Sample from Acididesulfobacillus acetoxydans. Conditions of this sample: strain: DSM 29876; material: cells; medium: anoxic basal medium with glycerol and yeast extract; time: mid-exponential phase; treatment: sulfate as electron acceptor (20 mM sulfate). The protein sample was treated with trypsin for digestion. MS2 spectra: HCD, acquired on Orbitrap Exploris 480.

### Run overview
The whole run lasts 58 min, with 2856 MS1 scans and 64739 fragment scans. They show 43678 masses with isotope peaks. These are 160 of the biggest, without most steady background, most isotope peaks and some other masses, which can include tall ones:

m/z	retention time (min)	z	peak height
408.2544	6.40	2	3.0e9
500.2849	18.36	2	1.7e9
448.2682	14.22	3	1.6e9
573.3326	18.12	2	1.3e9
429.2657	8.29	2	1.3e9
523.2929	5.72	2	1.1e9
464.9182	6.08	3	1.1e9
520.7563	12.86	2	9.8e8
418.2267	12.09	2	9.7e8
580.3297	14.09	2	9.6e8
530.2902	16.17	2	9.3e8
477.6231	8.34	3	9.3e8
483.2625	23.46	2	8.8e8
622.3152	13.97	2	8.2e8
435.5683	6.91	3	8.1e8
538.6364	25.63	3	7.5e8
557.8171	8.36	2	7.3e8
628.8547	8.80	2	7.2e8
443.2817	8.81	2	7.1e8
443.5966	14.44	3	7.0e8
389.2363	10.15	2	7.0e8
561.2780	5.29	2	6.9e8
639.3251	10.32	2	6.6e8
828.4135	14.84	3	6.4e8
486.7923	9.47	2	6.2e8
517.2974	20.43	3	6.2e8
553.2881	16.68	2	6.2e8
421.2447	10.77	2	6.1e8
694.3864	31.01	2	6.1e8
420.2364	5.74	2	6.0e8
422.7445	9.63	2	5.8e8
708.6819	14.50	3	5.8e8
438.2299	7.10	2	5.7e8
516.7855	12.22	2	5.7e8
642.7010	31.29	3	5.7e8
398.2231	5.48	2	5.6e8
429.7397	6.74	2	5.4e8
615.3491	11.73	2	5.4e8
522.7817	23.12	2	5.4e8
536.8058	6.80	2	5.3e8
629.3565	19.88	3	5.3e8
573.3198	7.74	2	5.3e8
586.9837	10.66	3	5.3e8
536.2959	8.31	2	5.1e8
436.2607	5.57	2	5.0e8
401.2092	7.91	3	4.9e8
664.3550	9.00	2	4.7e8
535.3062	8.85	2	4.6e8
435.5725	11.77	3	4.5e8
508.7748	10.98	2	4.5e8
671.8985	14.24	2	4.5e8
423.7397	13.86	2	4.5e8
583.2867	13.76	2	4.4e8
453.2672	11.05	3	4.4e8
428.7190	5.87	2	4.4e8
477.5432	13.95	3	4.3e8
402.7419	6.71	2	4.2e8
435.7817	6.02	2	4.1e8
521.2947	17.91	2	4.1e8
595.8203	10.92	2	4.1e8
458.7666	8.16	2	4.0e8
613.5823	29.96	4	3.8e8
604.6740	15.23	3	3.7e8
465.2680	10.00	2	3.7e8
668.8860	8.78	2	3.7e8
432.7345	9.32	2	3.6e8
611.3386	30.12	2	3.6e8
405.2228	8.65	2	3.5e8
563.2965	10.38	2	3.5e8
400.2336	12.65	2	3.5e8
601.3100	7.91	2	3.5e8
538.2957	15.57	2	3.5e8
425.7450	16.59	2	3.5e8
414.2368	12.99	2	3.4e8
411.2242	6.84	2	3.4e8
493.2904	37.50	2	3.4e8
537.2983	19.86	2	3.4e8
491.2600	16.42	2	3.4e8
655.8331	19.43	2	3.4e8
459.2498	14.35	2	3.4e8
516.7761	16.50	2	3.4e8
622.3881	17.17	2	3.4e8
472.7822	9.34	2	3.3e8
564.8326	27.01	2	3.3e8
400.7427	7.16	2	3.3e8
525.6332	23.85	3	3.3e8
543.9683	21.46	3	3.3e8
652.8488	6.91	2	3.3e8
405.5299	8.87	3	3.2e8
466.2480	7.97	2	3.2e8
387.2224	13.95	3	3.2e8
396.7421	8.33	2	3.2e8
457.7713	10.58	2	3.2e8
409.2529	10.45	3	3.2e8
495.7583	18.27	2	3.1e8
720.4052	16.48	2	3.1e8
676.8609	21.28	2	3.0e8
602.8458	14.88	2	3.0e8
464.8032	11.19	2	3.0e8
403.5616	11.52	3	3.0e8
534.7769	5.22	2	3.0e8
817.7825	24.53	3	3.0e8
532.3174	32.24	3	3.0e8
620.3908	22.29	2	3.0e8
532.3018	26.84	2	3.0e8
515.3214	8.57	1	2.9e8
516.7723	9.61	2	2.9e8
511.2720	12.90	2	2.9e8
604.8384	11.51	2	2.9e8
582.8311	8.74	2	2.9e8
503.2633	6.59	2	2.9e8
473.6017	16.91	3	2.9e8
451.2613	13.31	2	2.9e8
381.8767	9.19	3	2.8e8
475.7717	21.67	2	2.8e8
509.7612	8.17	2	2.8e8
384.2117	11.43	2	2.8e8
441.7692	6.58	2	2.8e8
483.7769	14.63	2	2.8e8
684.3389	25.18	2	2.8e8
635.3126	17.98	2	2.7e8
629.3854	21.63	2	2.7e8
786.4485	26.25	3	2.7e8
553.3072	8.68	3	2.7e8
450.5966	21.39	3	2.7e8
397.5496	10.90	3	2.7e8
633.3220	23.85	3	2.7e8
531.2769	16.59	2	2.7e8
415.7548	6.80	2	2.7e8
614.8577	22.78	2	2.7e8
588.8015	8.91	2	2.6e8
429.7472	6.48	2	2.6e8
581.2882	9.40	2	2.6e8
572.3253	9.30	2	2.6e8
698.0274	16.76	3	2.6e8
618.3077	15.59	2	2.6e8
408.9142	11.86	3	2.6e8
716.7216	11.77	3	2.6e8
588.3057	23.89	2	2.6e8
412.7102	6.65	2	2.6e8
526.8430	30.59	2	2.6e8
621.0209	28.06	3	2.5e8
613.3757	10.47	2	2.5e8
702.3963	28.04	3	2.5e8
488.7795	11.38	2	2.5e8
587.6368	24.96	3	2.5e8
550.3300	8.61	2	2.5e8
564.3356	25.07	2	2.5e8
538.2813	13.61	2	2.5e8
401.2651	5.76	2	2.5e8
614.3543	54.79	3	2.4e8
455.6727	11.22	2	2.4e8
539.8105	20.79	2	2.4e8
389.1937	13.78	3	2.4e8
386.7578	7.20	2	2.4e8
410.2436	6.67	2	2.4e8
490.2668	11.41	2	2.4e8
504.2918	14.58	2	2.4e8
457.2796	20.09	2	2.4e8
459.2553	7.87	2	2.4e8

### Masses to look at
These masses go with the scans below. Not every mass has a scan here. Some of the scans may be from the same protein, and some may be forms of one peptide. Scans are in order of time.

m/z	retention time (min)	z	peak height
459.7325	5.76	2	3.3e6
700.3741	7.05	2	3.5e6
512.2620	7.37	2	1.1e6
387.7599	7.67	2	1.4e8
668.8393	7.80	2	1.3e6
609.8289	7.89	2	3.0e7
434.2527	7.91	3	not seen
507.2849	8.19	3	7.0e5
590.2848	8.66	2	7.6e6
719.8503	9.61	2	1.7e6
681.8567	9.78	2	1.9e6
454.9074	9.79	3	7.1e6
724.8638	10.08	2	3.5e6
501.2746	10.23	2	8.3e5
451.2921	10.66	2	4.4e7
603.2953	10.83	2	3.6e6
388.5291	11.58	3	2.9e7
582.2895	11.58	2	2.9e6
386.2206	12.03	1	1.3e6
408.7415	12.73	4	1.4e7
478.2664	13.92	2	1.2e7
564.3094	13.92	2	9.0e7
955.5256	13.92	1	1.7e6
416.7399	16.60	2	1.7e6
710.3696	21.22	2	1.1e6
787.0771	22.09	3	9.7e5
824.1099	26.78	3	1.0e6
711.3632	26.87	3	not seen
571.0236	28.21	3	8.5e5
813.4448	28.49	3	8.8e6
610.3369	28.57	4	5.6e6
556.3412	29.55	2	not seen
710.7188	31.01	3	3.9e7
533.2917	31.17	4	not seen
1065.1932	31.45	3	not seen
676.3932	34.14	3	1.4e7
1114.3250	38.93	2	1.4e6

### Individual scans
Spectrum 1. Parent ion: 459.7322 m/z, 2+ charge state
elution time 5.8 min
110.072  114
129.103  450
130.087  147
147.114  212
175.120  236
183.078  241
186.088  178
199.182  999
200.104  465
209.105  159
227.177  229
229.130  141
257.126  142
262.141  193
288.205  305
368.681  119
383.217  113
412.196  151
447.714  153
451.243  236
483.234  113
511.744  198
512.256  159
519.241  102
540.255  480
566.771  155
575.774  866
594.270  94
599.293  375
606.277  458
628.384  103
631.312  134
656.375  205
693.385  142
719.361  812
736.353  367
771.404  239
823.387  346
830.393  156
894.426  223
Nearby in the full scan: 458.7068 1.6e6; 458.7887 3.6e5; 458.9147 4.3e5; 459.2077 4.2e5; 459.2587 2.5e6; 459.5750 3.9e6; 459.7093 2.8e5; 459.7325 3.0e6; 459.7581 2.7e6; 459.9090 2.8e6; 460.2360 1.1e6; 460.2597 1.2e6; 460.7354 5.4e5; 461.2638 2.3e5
Match: AQLSDQEK
P(correct): 99%
Other possibilities: nothing close
Identified fragments: 719.361 = y(6); 200.104 = b(2); 606.277 = y(5); 129.103 = y(1)-H2O; 183.078 = b(2)-NH3; 147.114 = y(1); 830.393 = y(7)-NH3; 130.087 = y(1)-NH3; 519.241 = y(4)
Probably mixed in: LIAGGAASHSEHAR [z=3] - 175.120 = y(1); 227.177 = b(2); 383.217 = y(3); 599.293 = y(5); 736.353 = y(6); 823.387 = y(7); 894.426 = y(8)

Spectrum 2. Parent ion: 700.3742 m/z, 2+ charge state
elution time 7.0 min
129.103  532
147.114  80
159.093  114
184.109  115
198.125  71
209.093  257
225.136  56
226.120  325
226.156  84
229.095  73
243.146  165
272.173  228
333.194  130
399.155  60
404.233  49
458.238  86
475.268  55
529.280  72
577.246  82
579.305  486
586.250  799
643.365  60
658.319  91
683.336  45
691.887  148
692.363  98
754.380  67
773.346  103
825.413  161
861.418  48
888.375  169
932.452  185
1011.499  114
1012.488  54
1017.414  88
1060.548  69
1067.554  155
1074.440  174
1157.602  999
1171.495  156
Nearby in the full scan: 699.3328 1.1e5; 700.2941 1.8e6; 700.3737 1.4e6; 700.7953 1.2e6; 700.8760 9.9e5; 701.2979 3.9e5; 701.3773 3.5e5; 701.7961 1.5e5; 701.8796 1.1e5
Match: NKPKAEQEAAWK
P(correct): 99%
Other possibilities: nothing close
Identified fragments: 1157.602 = y(10); 129.103 = y(1)-H2O; 579.305 = y(10)++; 226.120 = b(2)-NH3; 932.452 = y(8); 243.146 = b(2); 1067.554 = b(10); 333.194 = y(2); 159.093 = imm W; 458.238 = y(4)-NH3; 226.156 = KP internal; 147.114 = y(1); 1060.548 = y(9); 225.136 = b(2)-H2O; 475.268 = y(4); 404.233 = y(3); 861.418 = y(7); 683.336 = PKAEQE internal
Probably mixed in: GGNPGEDDEAGEPR [z=2] - 229.095 = b(3); 272.173 = y(2); 658.319 = y(6); 773.346 = y(7); 888.375 = y(8); 1017.414 = y(9); 1074.440 = y(10); 1171.495 = y(11)

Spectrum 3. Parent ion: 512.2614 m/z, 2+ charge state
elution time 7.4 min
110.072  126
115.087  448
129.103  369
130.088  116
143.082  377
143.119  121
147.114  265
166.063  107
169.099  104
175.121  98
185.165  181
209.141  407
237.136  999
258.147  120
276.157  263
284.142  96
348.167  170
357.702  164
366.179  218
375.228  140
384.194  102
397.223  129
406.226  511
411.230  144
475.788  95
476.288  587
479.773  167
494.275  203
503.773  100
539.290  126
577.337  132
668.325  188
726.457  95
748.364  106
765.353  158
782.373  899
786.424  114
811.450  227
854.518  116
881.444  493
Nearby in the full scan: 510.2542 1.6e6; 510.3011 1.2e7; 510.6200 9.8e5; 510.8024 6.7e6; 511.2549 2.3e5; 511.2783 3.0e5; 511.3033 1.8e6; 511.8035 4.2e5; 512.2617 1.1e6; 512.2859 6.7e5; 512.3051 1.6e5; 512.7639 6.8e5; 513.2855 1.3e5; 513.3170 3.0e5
Match: AAVNEQTYK
P(correct): 99%
Other possibilities: nothing close
Identified fragments: 782.373 = y(6); 881.444 = y(7); 115.087 = a(2); 143.082 = b(2); 129.103 = y(1)-H2O; 147.114 = y(1); 668.325 = y(5); 765.353 = y(6)-NH3; 411.230 = y(3); 539.290 = y(4); 130.088 = y(1)-NH3

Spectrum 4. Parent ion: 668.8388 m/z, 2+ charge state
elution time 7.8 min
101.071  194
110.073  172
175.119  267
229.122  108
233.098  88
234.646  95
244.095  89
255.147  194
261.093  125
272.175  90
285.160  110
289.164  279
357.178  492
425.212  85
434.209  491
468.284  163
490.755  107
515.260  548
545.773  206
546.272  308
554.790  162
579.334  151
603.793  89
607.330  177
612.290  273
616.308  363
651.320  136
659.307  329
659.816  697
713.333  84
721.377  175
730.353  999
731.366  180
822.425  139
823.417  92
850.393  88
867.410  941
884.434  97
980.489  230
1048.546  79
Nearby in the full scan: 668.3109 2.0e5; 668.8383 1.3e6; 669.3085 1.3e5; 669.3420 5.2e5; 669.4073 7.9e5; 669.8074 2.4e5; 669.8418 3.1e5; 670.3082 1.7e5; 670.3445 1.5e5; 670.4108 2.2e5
Match: LDQLHNTPENR
P(correct): 99%
Other possibilities: nothing close
Identified fragments: 730.353 = y(6); 867.410 = y(7); 515.260 = y(4); 357.178 = b(3); 434.209 = y(7)++; 616.308 = y(5); 546.272 = y(9)-NH3++; 289.164 = y(2); 612.290 = y(10)++; 175.119 = y(1); 980.489 = y(8); 545.773 = y(9)-H2O++; 101.071 = imm Q; 607.330 = b(5); 721.377 = b(6); 110.073 = imm H; 554.790 = y(9)++; 822.425 = b(7); 229.122 = b(2); 490.755 = y(8)++; 603.793 = y(10)-NH3++; 244.095 = DQ internal; 850.393 = y(7)-NH3; 425.212 = y(7)-H2O++; 713.333 = y(6)-NH3

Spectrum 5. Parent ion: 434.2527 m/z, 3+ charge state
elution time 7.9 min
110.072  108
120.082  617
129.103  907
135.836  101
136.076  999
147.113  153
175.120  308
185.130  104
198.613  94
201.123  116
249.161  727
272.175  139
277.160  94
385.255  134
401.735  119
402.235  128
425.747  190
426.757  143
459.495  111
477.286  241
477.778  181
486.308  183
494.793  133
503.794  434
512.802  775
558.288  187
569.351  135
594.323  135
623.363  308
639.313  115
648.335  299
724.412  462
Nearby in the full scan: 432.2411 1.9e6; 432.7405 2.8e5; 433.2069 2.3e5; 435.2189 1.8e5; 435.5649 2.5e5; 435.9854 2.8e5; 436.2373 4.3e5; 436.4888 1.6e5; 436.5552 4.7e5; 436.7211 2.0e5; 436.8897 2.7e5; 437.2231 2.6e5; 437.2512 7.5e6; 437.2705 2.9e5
Match: YIATKTHTIPR
P(correct): 99%
Other possibilities: nothing close
Identified fragments: 136.076 = imm Y; 512.802 = y(9)++; 249.161 = a(2); 724.412 = y(6); 503.794 = y(9)-H2O++; 175.120 = y(1); 623.363 = y(5); 477.286 = y(8)++; 486.308 = y(4); 426.757 = y(7)++; 272.175 = y(2); 569.351 = y(10)++; 385.255 = y(3); 402.235 = ATKT internal; 110.072 = imm H; 185.130 = IA internal; 277.160 = b(2)

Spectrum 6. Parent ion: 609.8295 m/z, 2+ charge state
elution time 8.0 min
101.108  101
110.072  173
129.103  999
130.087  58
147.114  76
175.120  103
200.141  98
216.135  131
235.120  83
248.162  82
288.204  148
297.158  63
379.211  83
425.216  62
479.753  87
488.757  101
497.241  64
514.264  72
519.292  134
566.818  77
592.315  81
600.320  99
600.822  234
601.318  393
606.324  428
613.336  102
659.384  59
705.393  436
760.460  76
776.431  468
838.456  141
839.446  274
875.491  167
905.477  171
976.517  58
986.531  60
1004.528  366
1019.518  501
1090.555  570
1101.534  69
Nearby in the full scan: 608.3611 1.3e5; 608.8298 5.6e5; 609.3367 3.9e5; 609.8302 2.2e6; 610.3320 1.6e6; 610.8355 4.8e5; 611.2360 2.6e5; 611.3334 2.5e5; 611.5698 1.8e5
Match: KANEAVSGLSSR
P(correct): 99%
Other possibilities: nothing close
Identified fragments: 1090.555 = y(11); 1019.518 = y(10); 776.431 = y(8); 705.393 = y(7); 606.324 = y(6); 601.318 = precursor-NH3++; 600.822 = precursor-H2O++; 905.477 = y(9); 519.292 = y(5); 175.120 = y(1); 613.336 = b(6); 101.108 = a(1); 200.141 = b(2); 514.264 = b(5); 497.241 = b(5)-NH3; 297.158 = b(3)-NH3; 425.216 = b(4)-H2O

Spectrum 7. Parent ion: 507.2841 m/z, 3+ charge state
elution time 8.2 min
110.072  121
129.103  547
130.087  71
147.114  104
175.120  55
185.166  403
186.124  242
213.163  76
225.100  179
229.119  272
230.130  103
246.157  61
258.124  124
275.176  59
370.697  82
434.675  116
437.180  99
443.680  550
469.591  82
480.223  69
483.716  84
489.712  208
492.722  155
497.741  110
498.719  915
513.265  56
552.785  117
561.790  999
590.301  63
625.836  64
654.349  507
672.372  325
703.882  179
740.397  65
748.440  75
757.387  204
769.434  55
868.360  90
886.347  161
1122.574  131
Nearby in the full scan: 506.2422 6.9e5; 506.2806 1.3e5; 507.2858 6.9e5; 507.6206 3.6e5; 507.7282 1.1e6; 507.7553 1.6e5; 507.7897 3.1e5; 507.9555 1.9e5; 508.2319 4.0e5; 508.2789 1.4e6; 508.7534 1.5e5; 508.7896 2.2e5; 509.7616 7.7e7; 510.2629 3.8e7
Match: LVGKPGLDGHDRGAK
P(correct): 99%
Other possibilities: nothing close
Identified fragments: 561.790 = y(11)++; 129.103 = y(1)-H2O; 654.349 = y(13)++; 185.166 = a(2); 703.882 = y(14)++; 1122.574 = y(11); 110.072 = imm H; 552.785 = y(11)-H2O++; 147.114 = y(1); 469.591 = y(14)+++; 370.697 = y(7)++; 213.163 = b(2); 130.087 = y(1)-NH3; 740.397 = y(7); 625.836 = y(12)++; 275.176 = y(3); 513.265 = y(10)++

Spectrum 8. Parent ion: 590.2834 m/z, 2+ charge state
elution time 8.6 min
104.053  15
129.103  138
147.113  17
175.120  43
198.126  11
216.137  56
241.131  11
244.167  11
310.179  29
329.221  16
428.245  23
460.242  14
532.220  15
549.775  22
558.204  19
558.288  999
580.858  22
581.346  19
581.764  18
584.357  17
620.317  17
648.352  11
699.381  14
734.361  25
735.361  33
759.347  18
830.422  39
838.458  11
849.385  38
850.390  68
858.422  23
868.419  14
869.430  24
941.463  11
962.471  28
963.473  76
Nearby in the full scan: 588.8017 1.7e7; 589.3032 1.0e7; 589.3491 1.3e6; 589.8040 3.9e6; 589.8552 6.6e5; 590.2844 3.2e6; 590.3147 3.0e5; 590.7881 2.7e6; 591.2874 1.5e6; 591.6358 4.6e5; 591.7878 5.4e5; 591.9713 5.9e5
Match: MERDNLVM(+15.99)R
P(correct): 90%
Other possibilities: nothing close
Identified fragments: 558.288 = precursor-CH4SO++; 175.120 = y(1); 830.422 = a(7); 858.422 = b(7); 428.245 = y(7)-CH4SO++; 759.347 = b(6); 584.357 = y(5)-CH4SO; 104.053 = imm M; 532.220 = b(4); 699.381 = y(6)-CH4SO; 460.242 = y(7)++; 648.352 = y(5)

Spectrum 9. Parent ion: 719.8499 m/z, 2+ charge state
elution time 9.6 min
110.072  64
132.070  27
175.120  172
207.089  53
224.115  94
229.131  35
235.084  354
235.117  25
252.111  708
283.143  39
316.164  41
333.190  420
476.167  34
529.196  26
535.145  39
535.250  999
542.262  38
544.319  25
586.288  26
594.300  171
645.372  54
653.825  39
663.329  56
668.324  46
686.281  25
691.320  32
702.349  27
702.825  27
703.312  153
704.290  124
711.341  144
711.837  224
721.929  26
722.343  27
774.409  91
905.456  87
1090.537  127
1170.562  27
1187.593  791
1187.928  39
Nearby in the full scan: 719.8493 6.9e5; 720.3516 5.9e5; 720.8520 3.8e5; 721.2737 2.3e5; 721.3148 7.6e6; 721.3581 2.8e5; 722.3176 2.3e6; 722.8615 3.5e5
Match: NHPGQMETAANIR
P(correct): 99%
Other possibilities: nothing close
Identified fragments: 1187.593 = y(11); 252.111 = b(2); 235.084 = b(2)-NH3; 711.837 = precursor-NH3++ iso1; 175.120 = y(1); 594.300 = y(11)++; 711.341 = precursor-NH3++; 1090.537 = y(10); 224.115 = a(2); 774.409 = y(7); 905.456 = y(8); 110.072 = imm H; 645.372 = y(6); 283.143 = PGQ internal; 653.825 = y(12)-H2O++; 1170.562 = y(11)-NH3; 544.319 = y(5)

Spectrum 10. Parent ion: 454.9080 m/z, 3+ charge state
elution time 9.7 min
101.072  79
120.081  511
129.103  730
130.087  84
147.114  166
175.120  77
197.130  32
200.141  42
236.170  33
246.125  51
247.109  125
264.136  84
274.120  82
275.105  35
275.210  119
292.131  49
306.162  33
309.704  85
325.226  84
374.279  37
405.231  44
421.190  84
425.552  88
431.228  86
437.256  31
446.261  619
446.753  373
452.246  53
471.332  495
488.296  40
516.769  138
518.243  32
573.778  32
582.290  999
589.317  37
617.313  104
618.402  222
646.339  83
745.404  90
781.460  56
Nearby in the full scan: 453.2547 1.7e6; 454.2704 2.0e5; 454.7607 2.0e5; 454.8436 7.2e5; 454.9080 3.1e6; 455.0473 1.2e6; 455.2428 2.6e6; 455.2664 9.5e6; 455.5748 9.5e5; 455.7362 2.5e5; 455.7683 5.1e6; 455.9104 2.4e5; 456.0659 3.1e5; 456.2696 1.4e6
Match: AKMERDNLVMR
P(correct): 99%
Other possibilities: nothing close
Identified fragments: 582.290 = y(9)++; 516.769 = y(8)++; 431.228 = y(10)+++; 646.339 = y(10)++; 175.120 = y(1); 452.246 = y(7)++; 405.231 = y(3); 200.141 = b(2); 306.162 = y(2); 573.778 = y(9)-NH3++
Probably mixed in: QYFPVKK [z=2] - 147.114 = y(1); 275.210 = y(2); 292.131 = b(2); 374.279 = y(3); 471.332 = y(4); 618.402 = y(5); 781.460 = y(6)

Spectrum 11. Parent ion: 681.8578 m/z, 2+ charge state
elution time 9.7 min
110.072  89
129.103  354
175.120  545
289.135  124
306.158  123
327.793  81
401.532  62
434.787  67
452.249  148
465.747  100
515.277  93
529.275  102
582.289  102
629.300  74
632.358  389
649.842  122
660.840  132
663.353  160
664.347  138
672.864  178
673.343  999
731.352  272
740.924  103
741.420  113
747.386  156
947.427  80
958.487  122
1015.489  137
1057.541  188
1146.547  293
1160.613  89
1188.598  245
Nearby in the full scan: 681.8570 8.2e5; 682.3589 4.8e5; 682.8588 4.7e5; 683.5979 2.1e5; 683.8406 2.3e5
Same neutral mass as scan 10, at another charge and at about the same time. Shared peaks include that scan's y(1), y(2), y(7)++ and y(9)++.
Match: AKMERDNLVMR
P(correct): 99%
Other possibilities: nothing close
Identified fragments: 673.343 = precursor-NH3++; 175.120 = y(1); 632.358 = y(5); 1146.547 = y(9)-NH3; 731.352 = b(6); 1188.598 = b(10); 1057.541 = b(9); 747.386 = y(6); 452.249 = y(7)++; 1015.489 = y(8)-NH3; 289.135 = y(2)-NH3; 306.158 = y(2); 958.487 = b(8); 582.289 = y(9)++; 529.275 = b(9)++

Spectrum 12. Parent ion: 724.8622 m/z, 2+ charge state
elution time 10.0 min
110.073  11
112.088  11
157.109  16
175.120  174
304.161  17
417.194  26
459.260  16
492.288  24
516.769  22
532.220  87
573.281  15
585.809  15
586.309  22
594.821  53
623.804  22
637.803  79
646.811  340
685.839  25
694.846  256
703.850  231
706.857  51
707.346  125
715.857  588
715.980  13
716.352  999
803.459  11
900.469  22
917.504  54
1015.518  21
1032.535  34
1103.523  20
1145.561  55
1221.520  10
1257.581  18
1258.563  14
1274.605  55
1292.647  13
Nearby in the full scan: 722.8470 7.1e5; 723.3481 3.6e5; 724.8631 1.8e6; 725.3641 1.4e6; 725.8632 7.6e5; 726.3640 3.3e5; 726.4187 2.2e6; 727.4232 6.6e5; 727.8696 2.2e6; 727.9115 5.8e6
Compared with scan 8, the neutral mass is about 269.16 Da heavier. Shared peaks include scan 8's b(4) and y(1). Shifted by that mass, divided by the ion's charge: scan 8's y(5) to 917.504 (y(7) here), y(7)++ to 594.821 (y(9)++ here).
Match: MERDNLVMRER
P(correct): 99%
Other possibilities: nothing close
Identified fragments: 716.352 = precursor-NH3++; 715.857 = precursor-H2O++; 175.120 = y(1); 532.220 = b(4); 637.803 = b(10)++; 1145.561 = b(9); 1274.605 = b(10); 917.504 = y(7); 594.821 = y(9)++; 1032.535 = y(8); 417.194 = b(3); 586.309 = y(9)-NH3++; 900.469 = y(7)-NH3; 516.769 = y(8)++; 1257.581 = b(10)-NH3; 304.161 = y(2); 157.109 = y(1)-H2O; 459.260 = y(7)++; 573.281 = b(9)++; 585.809 = y(9)-H2O++; 803.459 = y(6); 112.088 = imm R-NH3

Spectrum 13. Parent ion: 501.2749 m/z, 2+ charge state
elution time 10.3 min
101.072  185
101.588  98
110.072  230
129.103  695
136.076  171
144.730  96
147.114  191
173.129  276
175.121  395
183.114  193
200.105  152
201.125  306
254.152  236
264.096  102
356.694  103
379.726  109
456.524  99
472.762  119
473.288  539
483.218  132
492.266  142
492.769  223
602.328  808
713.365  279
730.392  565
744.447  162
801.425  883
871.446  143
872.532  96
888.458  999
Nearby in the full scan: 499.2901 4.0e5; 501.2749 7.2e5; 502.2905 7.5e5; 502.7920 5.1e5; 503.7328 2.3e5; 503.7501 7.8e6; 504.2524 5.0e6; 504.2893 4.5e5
Match: LSAQEGLQR
P(correct): 99%
Other possibilities: nothing close
Identified fragments: 888.458 = y(8); 801.425 = y(7); 602.328 = y(5); 730.392 = y(6); 473.288 = y(4); 175.121 = y(1); 201.125 = b(2); 713.365 = y(6)-NH3; 173.129 = a(2); 254.152 = b(3)-H2O; 183.114 = b(2)-H2O; 101.072 = imm Q; 200.105 = AQ internal; 492.266 = precursor-H2O++; 356.694 = y(6)-H2O++

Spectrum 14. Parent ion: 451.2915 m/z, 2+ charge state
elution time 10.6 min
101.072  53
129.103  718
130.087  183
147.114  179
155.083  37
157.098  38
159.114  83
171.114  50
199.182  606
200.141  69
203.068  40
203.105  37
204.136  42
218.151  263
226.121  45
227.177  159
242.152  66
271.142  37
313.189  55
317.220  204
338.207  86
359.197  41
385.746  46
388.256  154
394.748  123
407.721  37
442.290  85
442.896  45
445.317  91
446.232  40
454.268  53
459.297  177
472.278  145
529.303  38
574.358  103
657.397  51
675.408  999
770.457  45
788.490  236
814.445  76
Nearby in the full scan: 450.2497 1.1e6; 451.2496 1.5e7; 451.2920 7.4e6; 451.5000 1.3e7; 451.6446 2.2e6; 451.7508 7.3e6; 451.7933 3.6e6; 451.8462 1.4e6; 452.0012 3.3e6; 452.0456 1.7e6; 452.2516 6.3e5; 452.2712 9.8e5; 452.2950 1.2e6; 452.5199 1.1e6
Match: LLTEKLGK
P(correct): 99%
Other possibilities: nothing close
Identified fragments: 675.408 = y(6); 129.103 = y(1)-H2O; 199.182 = a(2); 788.490 = y(7); 317.220 = y(3); 130.087 = y(1)-NH3; 147.114 = y(1); 227.177 = b(2); 472.278 = LTEK internal; 394.748 = y(7)++; 574.358 = y(5); 445.317 = y(4); 338.207 = y(6)++; 442.290 = precursor-H2O++; 657.397 = y(6)-H2O; 171.114 = LG internal; 385.746 = y(7)-H2O++; 204.136 = y(2); 359.197 = TEK internal

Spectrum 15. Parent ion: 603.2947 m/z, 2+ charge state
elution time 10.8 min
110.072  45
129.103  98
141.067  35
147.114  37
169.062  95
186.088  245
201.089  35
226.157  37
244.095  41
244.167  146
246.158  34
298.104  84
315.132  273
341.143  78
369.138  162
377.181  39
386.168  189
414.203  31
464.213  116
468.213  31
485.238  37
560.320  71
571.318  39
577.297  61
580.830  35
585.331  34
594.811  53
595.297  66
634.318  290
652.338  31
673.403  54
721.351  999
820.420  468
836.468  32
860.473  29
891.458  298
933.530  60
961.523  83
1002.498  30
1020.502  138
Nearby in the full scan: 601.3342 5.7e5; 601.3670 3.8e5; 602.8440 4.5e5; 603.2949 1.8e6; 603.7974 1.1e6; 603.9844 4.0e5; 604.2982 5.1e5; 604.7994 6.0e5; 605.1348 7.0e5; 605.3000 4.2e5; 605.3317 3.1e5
Match: ANEAVSGLSSRD
P(correct): 99%
Other possibilities: nothing close
Identified fragments: 721.351 = y(7); 820.420 = y(8); 891.458 = y(9); 634.318 = y(6); 315.132 = b(3); 186.088 = b(2); 386.168 = b(4); 1020.502 = y(10); 464.213 = y(4); 169.062 = b(2)-NH3; 298.104 = b(3)-NH3; 577.297 = y(5); 244.095 = NE internal; 377.181 = y(3); 485.238 = b(5); 201.089 = EA internal; 468.213 = b(5)-NH3; 414.203 = NEAV internal; 1002.498 = y(10)-H2O

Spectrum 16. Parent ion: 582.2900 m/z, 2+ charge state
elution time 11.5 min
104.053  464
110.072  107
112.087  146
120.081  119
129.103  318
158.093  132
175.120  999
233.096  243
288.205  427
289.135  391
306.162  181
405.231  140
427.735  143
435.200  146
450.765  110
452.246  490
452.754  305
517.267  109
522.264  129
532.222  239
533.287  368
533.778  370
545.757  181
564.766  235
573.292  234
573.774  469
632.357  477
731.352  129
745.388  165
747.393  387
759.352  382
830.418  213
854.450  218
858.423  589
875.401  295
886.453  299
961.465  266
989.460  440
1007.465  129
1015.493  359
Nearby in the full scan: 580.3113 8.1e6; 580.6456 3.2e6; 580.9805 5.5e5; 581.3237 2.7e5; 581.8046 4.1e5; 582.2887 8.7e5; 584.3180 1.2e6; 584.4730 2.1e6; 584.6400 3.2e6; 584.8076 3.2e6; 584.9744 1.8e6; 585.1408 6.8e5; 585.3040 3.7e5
Relative to scan 8, the neutral mass is about 15.99 Da lighter. The peaks in common include scan 8's b(4), b(6), b(7) and y(1). Shifted by that mass, divided by the ion's charge: that scan's y(5) to 632.357, y(7)++ to 452.246.
Match: MERDNLVMR
P(correct): 99%
Other possibilities: nothing close
Identified fragments: 175.120 = y(1); 858.423 = b(7); 452.246 = y(7)++; 632.357 = y(5); 573.774 = precursor-NH3++; 104.053 = imm M; 989.460 = b(8); 289.135 = y(2)-NH3; 747.393 = y(6); 759.352 = b(6); 961.465 = a(8); 233.096 = a(2); 532.222 = b(4); 306.162 = y(2); 112.087 = imm R-NH3; 405.231 = y(3); 158.093 = y(1)-NH3; 731.352 = a(6)

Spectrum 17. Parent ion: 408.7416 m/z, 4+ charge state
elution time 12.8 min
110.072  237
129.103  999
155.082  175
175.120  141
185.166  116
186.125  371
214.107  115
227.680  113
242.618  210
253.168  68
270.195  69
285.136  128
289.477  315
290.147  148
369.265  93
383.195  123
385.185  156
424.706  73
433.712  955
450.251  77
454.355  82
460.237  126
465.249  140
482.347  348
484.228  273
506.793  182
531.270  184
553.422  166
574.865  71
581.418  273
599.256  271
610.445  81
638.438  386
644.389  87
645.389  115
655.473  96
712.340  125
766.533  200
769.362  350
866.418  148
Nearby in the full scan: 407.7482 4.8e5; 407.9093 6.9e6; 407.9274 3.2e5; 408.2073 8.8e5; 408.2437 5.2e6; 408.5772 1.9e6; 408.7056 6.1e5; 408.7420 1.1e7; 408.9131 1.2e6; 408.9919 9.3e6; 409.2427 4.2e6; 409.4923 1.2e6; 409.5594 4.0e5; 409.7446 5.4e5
Match: IRVLVGKPGLDGHDR
P(correct): 99%
Other possibilities: nothing close
Identified fragments: 433.712 = y(8)++; 638.438 = b(6); 186.125 = GK internal; 769.362 = y(7); 482.347 = b(4); 289.477 = y(8)+++; 581.418 = b(5); 484.228 = y(4); 599.256 = y(5); 110.072 = imm H; 242.618 = y(4)++; 766.533 = b(7); 155.082 = PG internal; 553.422 = a(5); 385.185 = y(7)++; 866.418 = y(8); 290.147 = y(2); 175.120 = y(1); 712.340 = y(6); 383.195 = PGLD internal; 214.107 = y(3)++; 369.265 = b(3); 454.355 = a(4); 610.445 = a(6); 424.706 = y(8)-H2O++; 574.865 = b(11)++; 270.195 = b(2); 253.168 = b(2)-NH3

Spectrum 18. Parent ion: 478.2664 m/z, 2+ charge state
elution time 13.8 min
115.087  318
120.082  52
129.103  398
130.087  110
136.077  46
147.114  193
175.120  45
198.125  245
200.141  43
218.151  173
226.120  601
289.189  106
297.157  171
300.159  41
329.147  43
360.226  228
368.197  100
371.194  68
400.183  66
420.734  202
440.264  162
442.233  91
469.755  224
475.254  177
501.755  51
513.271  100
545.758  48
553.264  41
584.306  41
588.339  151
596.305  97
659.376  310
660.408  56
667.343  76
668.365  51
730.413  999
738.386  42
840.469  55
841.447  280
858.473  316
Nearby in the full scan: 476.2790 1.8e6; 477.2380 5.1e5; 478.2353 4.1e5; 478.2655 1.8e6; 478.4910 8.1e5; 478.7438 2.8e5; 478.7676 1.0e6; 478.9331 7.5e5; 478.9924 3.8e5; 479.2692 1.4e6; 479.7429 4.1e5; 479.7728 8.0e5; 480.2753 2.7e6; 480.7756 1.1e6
Match: PQAALDAAAK
P(correct): 99%
Other possibilities: nothing close
Identified fragments: 730.413 = y(8); 226.120 = b(2); 129.103 = y(1)-H2O; 858.473 = y(9); 659.376 = y(7); 841.447 = y(9)-NH3; 198.125 = a(2); 360.226 = y(4); 469.755 = precursor-NH3++; 420.734 = y(9)-H2O++; 147.114 = y(1); 475.254 = y(5); 218.151 = y(2); 297.157 = b(3); 588.339 = y(6); 130.087 = y(1)-NH3; 289.189 = y(3); 368.197 = b(4); 596.305 = b(6); 667.343 = b(7); 371.194 = AALD internal; 840.469 = y(9)-H2O; 200.141 = y(2)-H2O; 329.147 = DAAA internal; 738.386 = b(8); 300.159 = ALD internal

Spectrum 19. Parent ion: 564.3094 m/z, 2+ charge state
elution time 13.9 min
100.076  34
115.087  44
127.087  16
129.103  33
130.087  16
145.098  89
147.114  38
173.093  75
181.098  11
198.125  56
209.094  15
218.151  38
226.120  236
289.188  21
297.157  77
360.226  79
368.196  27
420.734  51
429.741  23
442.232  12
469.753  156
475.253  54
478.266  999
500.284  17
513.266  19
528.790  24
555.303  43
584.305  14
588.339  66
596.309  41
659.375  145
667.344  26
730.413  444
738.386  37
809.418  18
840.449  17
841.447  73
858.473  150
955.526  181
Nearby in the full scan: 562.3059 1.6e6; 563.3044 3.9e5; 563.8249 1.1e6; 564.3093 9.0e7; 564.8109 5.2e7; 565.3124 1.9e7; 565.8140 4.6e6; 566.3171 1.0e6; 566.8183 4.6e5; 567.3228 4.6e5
Against scan 18, the neutral mass is about 172.09 Da heavier. The two peak together, so the shorter may have broken off the longer in the ion source. The peaks in common include scan 18's y(2), y(3), y(4), y(5), y(6), y(7), y(8) and y(9).
Match: ATPQAALDAAAK
P(correct): 99%
Other possibilities: nothing close
Identified fragments: 478.266 = y(10)++; 730.413 = y(8); 226.120 = PQ internal; 955.526 = y(10); 469.753 = y(10)-NH3++; 858.473 = y(9); 659.375 = y(7); 145.098 = a(2); 360.226 = y(4); 297.157 = PQA internal; 173.093 = b(2); 841.447 = y(9)-NH3; 588.339 = y(6); 198.125 = PQ-CO internal; 475.253 = y(5); 420.734 = y(9)-H2O++; 555.303 = precursor-H2O++; 596.309 = PQAALD internal; 147.114 = y(1); 218.151 = y(2); 129.103 = y(1)-H2O; 368.196 = PQAA internal; 528.790 = y(11)++; 429.741 = y(9)++; 289.188 = y(3); 130.087 = y(1)-NH3

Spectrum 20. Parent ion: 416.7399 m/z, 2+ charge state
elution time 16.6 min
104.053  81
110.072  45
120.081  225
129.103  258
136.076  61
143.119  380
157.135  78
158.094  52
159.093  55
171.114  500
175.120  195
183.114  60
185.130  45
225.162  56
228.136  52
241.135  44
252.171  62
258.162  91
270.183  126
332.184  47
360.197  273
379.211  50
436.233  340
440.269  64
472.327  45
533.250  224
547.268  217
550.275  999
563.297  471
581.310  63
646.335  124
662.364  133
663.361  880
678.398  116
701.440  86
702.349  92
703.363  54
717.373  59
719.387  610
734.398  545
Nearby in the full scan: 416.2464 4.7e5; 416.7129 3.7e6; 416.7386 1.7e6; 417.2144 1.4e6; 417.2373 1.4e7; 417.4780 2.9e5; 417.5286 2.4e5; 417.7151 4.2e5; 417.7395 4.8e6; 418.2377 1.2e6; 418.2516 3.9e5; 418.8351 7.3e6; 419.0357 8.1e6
Match: IGVFT(-18.01)SAR
P(correct): 75%
Other possibilities: IGVFTS(-18.01)AR, probability 10%
The fragments leave the site open.
Identified fragments for the first candidate: 719.387 = y(7); 171.114 = b(2); 563.297 = y(5); 143.119 = a(2); 360.197 = y(7)++; 120.081 = imm F; 175.120 = y(1); 662.364 = y(6); 270.183 = b(3); 252.171 = b(3)-H2O; 158.094 = y(1)-NH3

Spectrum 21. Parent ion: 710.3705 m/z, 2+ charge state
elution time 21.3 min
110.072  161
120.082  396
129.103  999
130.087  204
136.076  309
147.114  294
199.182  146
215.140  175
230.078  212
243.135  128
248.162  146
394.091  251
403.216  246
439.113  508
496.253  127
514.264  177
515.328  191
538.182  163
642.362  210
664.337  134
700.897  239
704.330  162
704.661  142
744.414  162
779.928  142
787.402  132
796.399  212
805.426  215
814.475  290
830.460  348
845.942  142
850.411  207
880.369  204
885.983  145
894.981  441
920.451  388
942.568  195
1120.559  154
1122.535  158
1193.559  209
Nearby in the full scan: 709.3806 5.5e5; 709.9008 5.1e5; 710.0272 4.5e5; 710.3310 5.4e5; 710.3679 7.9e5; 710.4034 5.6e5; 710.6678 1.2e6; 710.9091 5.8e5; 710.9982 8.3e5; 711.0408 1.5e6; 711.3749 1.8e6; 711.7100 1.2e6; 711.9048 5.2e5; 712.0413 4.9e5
Match: LLAGSQWTTDTAR
P(correct): 90%
Other possibilities: nothing close
Identified fragments: 1193.559 = y(11); 850.411 = y(7); 1122.535 = y(10); 199.182 = a(2); 664.337 = y(6)

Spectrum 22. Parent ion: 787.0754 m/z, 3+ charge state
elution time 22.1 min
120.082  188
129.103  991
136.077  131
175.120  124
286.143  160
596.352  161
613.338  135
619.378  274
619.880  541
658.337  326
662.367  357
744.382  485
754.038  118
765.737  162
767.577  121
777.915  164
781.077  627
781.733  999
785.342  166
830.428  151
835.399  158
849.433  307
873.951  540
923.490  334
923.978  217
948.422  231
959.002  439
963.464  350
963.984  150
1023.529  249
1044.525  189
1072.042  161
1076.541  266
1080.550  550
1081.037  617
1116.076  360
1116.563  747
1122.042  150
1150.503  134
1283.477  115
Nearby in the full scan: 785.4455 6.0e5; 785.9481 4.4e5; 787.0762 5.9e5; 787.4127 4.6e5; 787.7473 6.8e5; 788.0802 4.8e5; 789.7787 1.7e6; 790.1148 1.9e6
Match: KANEAVSGLSSRDPLGDIDRMK
P(correct): 99%
Other possibilities: nothing close
Identified fragments: 129.103 = y(1)-H2O; 781.077 = precursor-H2O+++; 1080.550 = y(20)++; 873.951 = y(16)++; 744.382 = y(21)+++; 959.002 = y(18)++; 1116.076 = y(21)++; 662.367 = y(5); 963.464 = b(19)++; 923.490 = y(17)++; 658.337 = b(13)++; 849.433 = b(17)++; 1023.529 = y(19)++; 1044.525 = b(11); 1072.042 = y(20)-NH3++; 286.143 = LGD internal; 830.428 = y(15)++; 613.338 = b(6)

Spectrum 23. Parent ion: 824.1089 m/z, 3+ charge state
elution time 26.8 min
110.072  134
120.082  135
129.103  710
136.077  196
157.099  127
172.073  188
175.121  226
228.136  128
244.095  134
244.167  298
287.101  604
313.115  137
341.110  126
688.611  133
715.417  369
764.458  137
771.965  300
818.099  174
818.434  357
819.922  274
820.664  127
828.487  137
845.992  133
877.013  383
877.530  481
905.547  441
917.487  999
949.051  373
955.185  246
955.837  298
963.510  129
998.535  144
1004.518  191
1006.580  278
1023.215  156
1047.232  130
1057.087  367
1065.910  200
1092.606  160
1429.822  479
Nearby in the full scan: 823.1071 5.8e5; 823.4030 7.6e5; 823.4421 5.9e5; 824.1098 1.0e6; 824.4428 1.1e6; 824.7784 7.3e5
Match: GNDATDSGPIIGGGSLW(+31.99)ILKNKPK
P(correct): 30%
Other possibilities: nothing close
Identified fragments: 129.103 = y(1)-H2O; 287.101 = b(3); 1429.822 = y(13); 905.547 = y(17)++; 877.013 = y(16)++; 949.051 = y(18)++; 715.417 = y(13)++; 1057.087 = y(20)++; 818.434 = precursor-NH3+++; 771.965 = y(14)++; 244.167 = y(2); 1006.580 = y(19)++; 172.073 = b(2); 818.099 = precursor-H2O+++; 1092.606 = y(21)++; 828.487 = y(15)++; 228.136 = IGG internal; 341.110 = b(4)-NH3

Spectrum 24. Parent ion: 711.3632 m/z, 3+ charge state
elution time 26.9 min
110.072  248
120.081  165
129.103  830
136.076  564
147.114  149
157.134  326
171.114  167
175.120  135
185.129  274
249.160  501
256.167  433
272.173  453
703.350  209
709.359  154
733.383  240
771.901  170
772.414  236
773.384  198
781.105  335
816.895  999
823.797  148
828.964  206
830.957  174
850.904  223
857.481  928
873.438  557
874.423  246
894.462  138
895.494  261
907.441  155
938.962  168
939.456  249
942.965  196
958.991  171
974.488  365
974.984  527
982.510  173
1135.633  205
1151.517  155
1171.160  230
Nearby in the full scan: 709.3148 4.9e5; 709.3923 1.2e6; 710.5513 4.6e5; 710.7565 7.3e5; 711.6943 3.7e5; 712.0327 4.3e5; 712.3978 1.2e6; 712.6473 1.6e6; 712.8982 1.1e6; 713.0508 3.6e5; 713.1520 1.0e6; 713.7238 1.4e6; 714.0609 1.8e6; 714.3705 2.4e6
Match: ALAMLSQENLVAGDEMRGAR
P(correct): 90%
Other possibilities: nothing close
Identified fragments: 816.895 = y(15)++; 873.438 = y(16)++; 974.984 = y(18)++ iso1; 256.167 = b(3); 974.488 = y(18)++; 157.134 = a(2); 185.129 = b(2); 939.456 = y(17)++ iso1; 773.384 = y(14)++; 938.962 = y(17)++; 709.359 = y(13)++; 175.120 = y(1)

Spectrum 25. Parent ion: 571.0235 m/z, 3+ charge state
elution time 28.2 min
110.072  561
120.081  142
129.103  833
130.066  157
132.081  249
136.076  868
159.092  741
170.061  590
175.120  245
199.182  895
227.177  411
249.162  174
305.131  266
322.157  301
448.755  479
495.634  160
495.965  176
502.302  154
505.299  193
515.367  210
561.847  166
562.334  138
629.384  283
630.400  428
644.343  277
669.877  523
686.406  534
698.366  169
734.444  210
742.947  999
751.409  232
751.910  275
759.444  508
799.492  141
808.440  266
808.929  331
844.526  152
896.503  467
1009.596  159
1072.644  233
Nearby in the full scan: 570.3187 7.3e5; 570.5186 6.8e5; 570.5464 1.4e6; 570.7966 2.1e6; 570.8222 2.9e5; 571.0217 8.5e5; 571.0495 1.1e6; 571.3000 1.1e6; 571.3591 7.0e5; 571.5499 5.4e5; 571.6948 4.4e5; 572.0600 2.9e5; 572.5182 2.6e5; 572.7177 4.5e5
Match: LILNGKDLTLKDIVR
P(correct): 99%
Other possibilities: nothing close
Identified fragments: 742.947 = y(13)++; 199.182 = a(2); 686.406 = y(12)++; 630.400 = y(5); 227.177 = b(2); 629.384 = y(11)++; 175.120 = y(1); 1072.644 = y(9); 495.965 = y(13)+++ iso1; 495.634 = y(13)+++; 502.302 = y(4); 844.526 = y(7); 799.492 = y(14)++

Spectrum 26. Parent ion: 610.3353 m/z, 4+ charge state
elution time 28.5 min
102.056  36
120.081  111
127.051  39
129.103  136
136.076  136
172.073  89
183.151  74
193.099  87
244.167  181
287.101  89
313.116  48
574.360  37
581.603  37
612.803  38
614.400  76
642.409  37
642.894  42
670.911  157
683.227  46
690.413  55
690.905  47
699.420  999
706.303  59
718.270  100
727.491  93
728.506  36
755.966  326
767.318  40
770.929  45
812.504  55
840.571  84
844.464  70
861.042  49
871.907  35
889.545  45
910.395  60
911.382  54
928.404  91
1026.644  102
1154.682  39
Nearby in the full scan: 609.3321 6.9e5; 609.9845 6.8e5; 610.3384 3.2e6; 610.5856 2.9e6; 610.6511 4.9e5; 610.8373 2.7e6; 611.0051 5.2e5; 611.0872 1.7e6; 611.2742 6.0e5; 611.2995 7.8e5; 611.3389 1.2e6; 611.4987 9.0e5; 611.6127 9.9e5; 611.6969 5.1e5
Match: GNDATDSGPIIGGGSLWILKNKPK
P(correct): 99%
Other possibilities: nothing close
Identified fragments: 699.420 = y(13)++; 755.966 = y(14)++; 244.167 = y(2); 670.911 = y(12)++; 129.103 = y(1)-H2O; 1026.644 = y(8); 718.270 = b(8); 727.491 = y(6); 928.404 = b(10); 172.073 = b(2); 287.101 = b(3); 840.571 = y(7); 614.400 = y(5); 910.395 = b(10)-H2O; 690.413 = y(13)-H2O++; 812.504 = y(15)++; 911.382 = b(10)-NH3; 861.042 = y(16)++; 690.905 = y(13)-NH3++; 889.545 = y(17)++; 574.360 = y(16)+++; 642.409 = y(11)++

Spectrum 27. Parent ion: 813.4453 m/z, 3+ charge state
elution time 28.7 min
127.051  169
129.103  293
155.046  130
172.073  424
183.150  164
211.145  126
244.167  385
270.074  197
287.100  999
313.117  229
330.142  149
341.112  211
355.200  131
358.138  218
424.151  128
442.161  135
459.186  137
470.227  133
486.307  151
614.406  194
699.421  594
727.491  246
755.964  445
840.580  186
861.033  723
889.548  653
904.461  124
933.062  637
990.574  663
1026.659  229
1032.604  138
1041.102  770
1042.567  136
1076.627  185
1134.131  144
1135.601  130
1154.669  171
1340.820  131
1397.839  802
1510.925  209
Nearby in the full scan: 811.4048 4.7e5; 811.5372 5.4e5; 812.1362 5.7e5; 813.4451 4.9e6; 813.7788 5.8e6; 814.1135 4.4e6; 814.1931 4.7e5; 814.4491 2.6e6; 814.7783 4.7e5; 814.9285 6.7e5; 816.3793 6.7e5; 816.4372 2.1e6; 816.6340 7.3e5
The same neutral mass as scan 26, at another charge and at about the same time. The peaks in common include scan 26's y(5), y(6), y(7), y(8), y(13)++, y(14)++, y(16)++ and y(17)++.
Match: GNDATDSGPIIGGGSLWILKNKPK
P(correct): 99%
Other possibilities: nothing close
Identified fragments: 287.100 = b(3); 1397.839 = y(13); 1041.102 = y(20)++; 861.033 = y(16)++; 990.574 = y(19)++; 889.548 = y(17)++; 933.062 = y(18)++; 699.421 = y(13)++; 755.964 = y(14)++; 172.073 = b(2); 244.167 = y(2); 129.103 = y(1)-H2O; 727.491 = y(6); 1026.659 = y(8); 358.138 = b(4); 341.112 = b(4)-NH3; 1510.925 = y(14); 270.074 = b(3)-NH3; 614.406 = y(5); 840.580 = y(7); 1076.627 = y(21)++; 183.150 = PI-CO internal; 486.307 = y(4); 330.142 = a(4); 1134.131 = y(22)++; 459.186 = b(5); 442.161 = b(5)-NH3; 1340.820 = y(12); 355.200 = SGPI internal; 155.046 = b(2)-NH3; 211.145 = PI internal

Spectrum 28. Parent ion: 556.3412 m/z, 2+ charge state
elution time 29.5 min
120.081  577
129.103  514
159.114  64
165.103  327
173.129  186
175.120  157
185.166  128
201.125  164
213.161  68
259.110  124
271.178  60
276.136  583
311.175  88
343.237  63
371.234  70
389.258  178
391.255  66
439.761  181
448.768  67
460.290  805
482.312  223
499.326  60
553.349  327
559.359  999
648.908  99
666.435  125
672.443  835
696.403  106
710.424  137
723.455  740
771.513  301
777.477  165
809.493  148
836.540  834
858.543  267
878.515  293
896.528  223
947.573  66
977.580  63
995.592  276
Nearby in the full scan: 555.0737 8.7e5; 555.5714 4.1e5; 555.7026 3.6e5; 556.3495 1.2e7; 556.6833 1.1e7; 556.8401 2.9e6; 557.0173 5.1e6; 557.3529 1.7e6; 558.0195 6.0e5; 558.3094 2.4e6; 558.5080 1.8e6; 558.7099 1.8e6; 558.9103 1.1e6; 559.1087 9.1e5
Match: FQIGIAPLPR
P(correct): 99%
Other possibilities: nothing close
Identified fragments: 836.540 = y(8); 723.455 = y(7); 276.136 = b(2); 120.081 = imm F; 553.349 = y(5); 482.312 = y(4); 175.120 = y(1); 666.435 = y(6); 259.110 = b(2)-NH3; 947.573 = y(9)-NH3
Probably mixed in: LSGLKPNVSVLVATIR [z=3] - 201.125 = b(2); 371.234 = b(4); 460.290 = y(4); 499.326 = b(5); 559.359 = y(5); 672.443 = y(6); 710.424 = b(7); 771.513 = y(7); 809.493 = b(8); 858.543 = y(8); 896.528 = b(9); 995.592 = b(10)

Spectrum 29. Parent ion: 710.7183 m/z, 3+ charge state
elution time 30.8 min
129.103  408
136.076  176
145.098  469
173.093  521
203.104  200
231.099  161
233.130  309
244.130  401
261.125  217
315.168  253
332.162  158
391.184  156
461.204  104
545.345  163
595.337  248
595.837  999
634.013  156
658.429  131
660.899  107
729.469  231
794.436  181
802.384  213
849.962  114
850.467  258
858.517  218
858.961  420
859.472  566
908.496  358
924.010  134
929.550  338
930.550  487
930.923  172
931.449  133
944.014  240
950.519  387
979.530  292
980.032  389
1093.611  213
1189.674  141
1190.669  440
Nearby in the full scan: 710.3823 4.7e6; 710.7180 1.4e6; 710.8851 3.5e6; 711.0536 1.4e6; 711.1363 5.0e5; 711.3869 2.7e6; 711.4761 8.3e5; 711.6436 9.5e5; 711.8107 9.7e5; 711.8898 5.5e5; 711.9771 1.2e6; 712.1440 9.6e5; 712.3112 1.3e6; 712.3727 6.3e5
Match: TAAAVEDELAQLKASLKKDE
P(correct): 90%
Other possibilities: nothing close
Identified fragments: 173.093 = b(2); 145.098 = a(2); 858.961 = y(15)++; 244.130 = b(3); 980.032 = y(18)++ iso1; 908.496 = y(16)++; 979.530 = y(18)++; 315.168 = b(4); 944.014 = y(17)++; 794.436 = y(14)++; 391.184 = y(3)
Probably mixed in: TEPYAEAITGLVR [z=2] - 231.099 = b(2); 545.345 = y(5); 658.429 = y(6); 729.469 = y(7); 929.550 = y(9)

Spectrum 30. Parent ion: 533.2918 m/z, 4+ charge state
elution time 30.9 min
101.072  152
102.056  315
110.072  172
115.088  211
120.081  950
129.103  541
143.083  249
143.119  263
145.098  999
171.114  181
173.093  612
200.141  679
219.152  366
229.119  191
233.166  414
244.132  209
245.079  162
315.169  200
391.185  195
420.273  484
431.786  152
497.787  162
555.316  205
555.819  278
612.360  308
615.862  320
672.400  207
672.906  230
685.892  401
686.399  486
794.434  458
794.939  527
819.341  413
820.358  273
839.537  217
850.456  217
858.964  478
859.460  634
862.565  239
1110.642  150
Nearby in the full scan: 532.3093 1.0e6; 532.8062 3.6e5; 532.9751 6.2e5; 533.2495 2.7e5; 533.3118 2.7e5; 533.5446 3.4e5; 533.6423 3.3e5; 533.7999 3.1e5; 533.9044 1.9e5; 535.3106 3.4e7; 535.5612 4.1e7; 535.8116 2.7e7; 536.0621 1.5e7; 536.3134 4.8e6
Same neutral mass as scan 29, in a different charge state and at about the same time. Shared peaks include scan 29's b(2), b(3), b(4), y(3), y(14)++ and y(15)++.
Match: TAAAVEDELAQLKASLKKDE
P(correct): 90%
Other possibilities: nothing close
Identified fragments: 145.098 = a(2); 859.460 = y(15)++ iso1; 173.093 = b(2); 794.939 = y(14)++ iso1; 858.964 = y(15)++; 794.434 = y(14)++; 615.862 = y(11)++; 102.056 = imm E; 672.906 = y(12)++ iso1; 850.456 = y(15)-NH3++; 244.132 = b(3); 672.400 = y(12)++; 315.169 = b(4); 391.185 = y(3); 245.079 = y(2)-H2O; 101.072 = imm Q

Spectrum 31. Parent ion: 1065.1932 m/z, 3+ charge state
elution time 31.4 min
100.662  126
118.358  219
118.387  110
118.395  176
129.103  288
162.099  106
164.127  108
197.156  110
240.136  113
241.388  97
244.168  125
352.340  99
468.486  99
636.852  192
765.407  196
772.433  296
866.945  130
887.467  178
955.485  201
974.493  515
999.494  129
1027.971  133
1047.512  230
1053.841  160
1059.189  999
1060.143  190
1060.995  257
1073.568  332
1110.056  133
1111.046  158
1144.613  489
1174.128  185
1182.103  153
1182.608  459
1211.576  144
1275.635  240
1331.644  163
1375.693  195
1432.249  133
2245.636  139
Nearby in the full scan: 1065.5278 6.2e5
Match: EAENSLADYRAQ(+0.98)LSDQEKAVSDLQENLR
P(correct): 70%
Other possibilities: EAENSLADYRAQLSDQ(+0.98)EKAVSDLQENLR, probability 10%
The fragments leave the site open.
Identified fragments for the first candidate: 1059.189 = precursor-H2O+++; 974.493 = y(8); 1144.613 = y(10); 1182.608 = y(20)++; 1073.568 = y(9); 772.433 = y(6); 1060.995 = b(19)++; 1275.635 = y(22)++; 955.485 = y(25)+++; 765.407 = y(13)++; 1375.693 = y(24)++; 636.852 = y(11)++; 887.467 = y(7); 1211.576 = b(22)++

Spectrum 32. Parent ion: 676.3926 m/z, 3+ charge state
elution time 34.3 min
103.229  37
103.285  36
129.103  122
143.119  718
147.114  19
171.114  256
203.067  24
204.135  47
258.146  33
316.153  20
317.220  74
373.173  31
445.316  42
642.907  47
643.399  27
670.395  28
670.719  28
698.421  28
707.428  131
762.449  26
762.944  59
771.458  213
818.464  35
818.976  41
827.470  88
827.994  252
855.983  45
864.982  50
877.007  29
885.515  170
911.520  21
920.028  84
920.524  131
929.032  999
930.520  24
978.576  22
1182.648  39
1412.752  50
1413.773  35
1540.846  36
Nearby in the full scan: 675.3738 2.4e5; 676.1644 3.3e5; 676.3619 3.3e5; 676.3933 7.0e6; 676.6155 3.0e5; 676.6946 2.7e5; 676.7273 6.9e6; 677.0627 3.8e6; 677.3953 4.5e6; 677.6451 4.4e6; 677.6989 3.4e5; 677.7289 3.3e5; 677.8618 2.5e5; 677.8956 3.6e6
Relative to scan 14, this peptide measures about 1125.59 Da heavier. Recurring here: scan 14's y(1), y(2), y(3) and y(4).
Match: AVSDLQENLRLLTEKLGK
P(correct): 99%
Other possibilities: nothing close
Identified fragments: 929.032 = y(16)++; 143.119 = a(2); 171.114 = b(2); 827.994 = y(14)++; 771.458 = y(13)++; 885.515 = y(15)++; 707.428 = y(12)++; 920.524 = y(16)-NH3++; 129.103 = y(1)-H2O; 920.028 = y(16)-H2O++; 317.220 = y(3); 762.944 = y(13)-NH3++; 642.907 = y(11)++; 204.135 = y(2); 855.983 = b(15)++; 445.316 = y(4); 258.146 = b(3); 373.173 = b(4); 877.007 = y(15)-NH3++; 670.719 = precursor-NH3+++; 698.421 = y(12)-H2O++; 670.395 = precursor-H2O+++; 762.449 = y(13)-H2O++; 203.067 = SD internal; 316.153 = SDL internal; 147.114 = y(1)

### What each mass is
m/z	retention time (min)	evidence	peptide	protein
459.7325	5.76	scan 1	AQLSDQEK	PspA/IM30 family (A0A8S0WGD1)
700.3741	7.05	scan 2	NKPKAEQEAAWK	Bacterial extracellular solute-binding protein (A0A8S0XVX2)
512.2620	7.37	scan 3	AAVNEQTYK	Bacterial extracellular solute-binding protein (A0A8S0XVX2)
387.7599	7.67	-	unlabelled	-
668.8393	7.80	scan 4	LDQLHNTPENR	Bacterial extracellular solute-binding protein (A0A8S0XVX2)
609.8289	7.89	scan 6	KANEAVSGLSSR	PspA/IM30 family (A0A8S0WGD1)
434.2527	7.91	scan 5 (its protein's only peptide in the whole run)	YIATKTHTIPR	serine-type D-Ala-D-Ala carboxypeptidase (A0A8S0XXT2) (rests on one peptide)
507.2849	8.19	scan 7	LVGKPGLDGHDRGAK	Methylmalonyl-CoA mutase C-terminal domain protein (A0A8S0W7Y1)
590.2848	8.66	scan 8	MERDNLVM(+15.99)R	PspA/IM30 family (A0A8S0WGD1)
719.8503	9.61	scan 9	NHPGQMETAANIR	Fumarase/histidase, N-terminal (A0A8S0XAZ0)
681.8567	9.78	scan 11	AKMERDNLVMR	PspA/IM30 family (A0A8S0WGD1)
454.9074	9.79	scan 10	AKMERDNLVMR	PspA/IM30 family (A0A8S0WGD1)
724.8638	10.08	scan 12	MERDNLVMRER	PspA/IM30 family (A0A8S0WGD1)
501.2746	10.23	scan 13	LSAQEGLQR	Fumarase/histidase, N-terminal (A0A8S0XAZ0)
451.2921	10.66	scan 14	LLTEKLGK	PspA/IM30 family (A0A8S0WGD1)
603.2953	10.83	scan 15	ANEAVSGLSSRD	PspA/IM30 family (A0A8S0WGD1)
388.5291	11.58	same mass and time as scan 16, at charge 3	MERDNLVMR	PspA/IM30 family (A0A8S0WGD1)
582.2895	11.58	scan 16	MERDNLVMR	PspA/IM30 family (A0A8S0WGD1)
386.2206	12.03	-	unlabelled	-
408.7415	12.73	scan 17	IRVLVGKPGLDGHDR	Methylmalonyl-CoA mutase C-terminal domain protein (A0A8S0W7Y1)
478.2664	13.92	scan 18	PQAALDAAAK	Bacterial extracellular solute-binding protein (A0A8S0XVX2)
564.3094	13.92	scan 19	ATPQAALDAAAK	Bacterial extracellular solute-binding protein (A0A8S0XVX2)
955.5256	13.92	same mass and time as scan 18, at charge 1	PQAALDAAAK	Bacterial extracellular solute-binding protein (A0A8S0XVX2)
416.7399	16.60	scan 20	IGVFT(-18.01)SAR (site uncertain)	Bacterial extracellular solute-binding protein (A0A8S0XVX2)
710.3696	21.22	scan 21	LLAGSQWTTDTAR	Fumarase/histidase, N-terminal (A0A8S0XAZ0)
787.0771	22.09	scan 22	KANEAVSGLSSRDPLGDIDRMK	PspA/IM30 family (A0A8S0WGD1)
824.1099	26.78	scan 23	GNDATDSGPIIGGGSLW(+31.99)ILKNKPK (only a guess)	Bacterial extracellular solute-binding protein (A0A8S0XVX2), if the peptide is right
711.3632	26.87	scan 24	ALAMLSQENLVAGDEMRGAR	Neutral zinc metallopeptidase (A0A8S0X6R1)
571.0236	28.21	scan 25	LILNGKDLTLKDIVR	Fumarase/histidase, N-terminal (A0A8S0XAZ0)
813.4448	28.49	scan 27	GNDATDSGPIIGGGSLWILKNKPK	Bacterial extracellular solute-binding protein (A0A8S0XVX2)
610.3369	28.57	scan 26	GNDATDSGPIIGGGSLWILKNKPK	Bacterial extracellular solute-binding protein (A0A8S0XVX2)
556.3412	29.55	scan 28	FQIGIAPLPR	Bacterial extracellular solute-binding protein (A0A8S0XVX2)
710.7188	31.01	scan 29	TAAAVEDELAQLKASLKKDE	PspA/IM30 family (A0A8S0WGD1)
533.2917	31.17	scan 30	TAAAVEDELAQLKASLKKDE	PspA/IM30 family (A0A8S0WGD1)
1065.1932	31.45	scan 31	EAENSLADYRAQ(+0.98)LSDQEKAVSDLQENLR (uncertain)	PspA/IM30 family (A0A8S0WGD1), if the peptide is right
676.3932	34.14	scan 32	AVSDLQENLRLLTEKLGK	PspA/IM30 family (A0A8S0WGD1)
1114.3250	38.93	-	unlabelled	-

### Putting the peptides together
- Scans 1, 6, 8, 10, 11, 12, 14, 15, 16, 22, 29, 30 and 32: 10 peptides of PspA/IM30 family (DEACI_2451, A0A8S0WGD1). These scans cover residues 120-158, 165-186 and 220-239 of its 239 residues. Scan 31 may belong here too.
- Scans 2, 3, 4, 18, 19, 20, 26, 27 and 28: 8 peptides of Bacterial extracellular solute-binding protein (DEACI_1310, A0A8S0XVX2). These scans cover residues 296-337, 363-371, 384-394, 401-408 and 423-434 of its 450 residues. Scan 23 may belong here too.
- Scans 7 and 17: 2 peptides of Methylmalonyl-CoA mutase C-terminal domain protein (DEACI_1923, A0A8S0W7Y1). These scans cover residues 6-23 of its 144 residues.
- Scans 9, 13, 21 and 25: 4 peptides of Fumarase/histidase, N-terminal (DEACI_1139, A0A8S0XAZ0). These scans cover residues 10-24, 187-195, 264-276 and 278-290 of its 539 residues.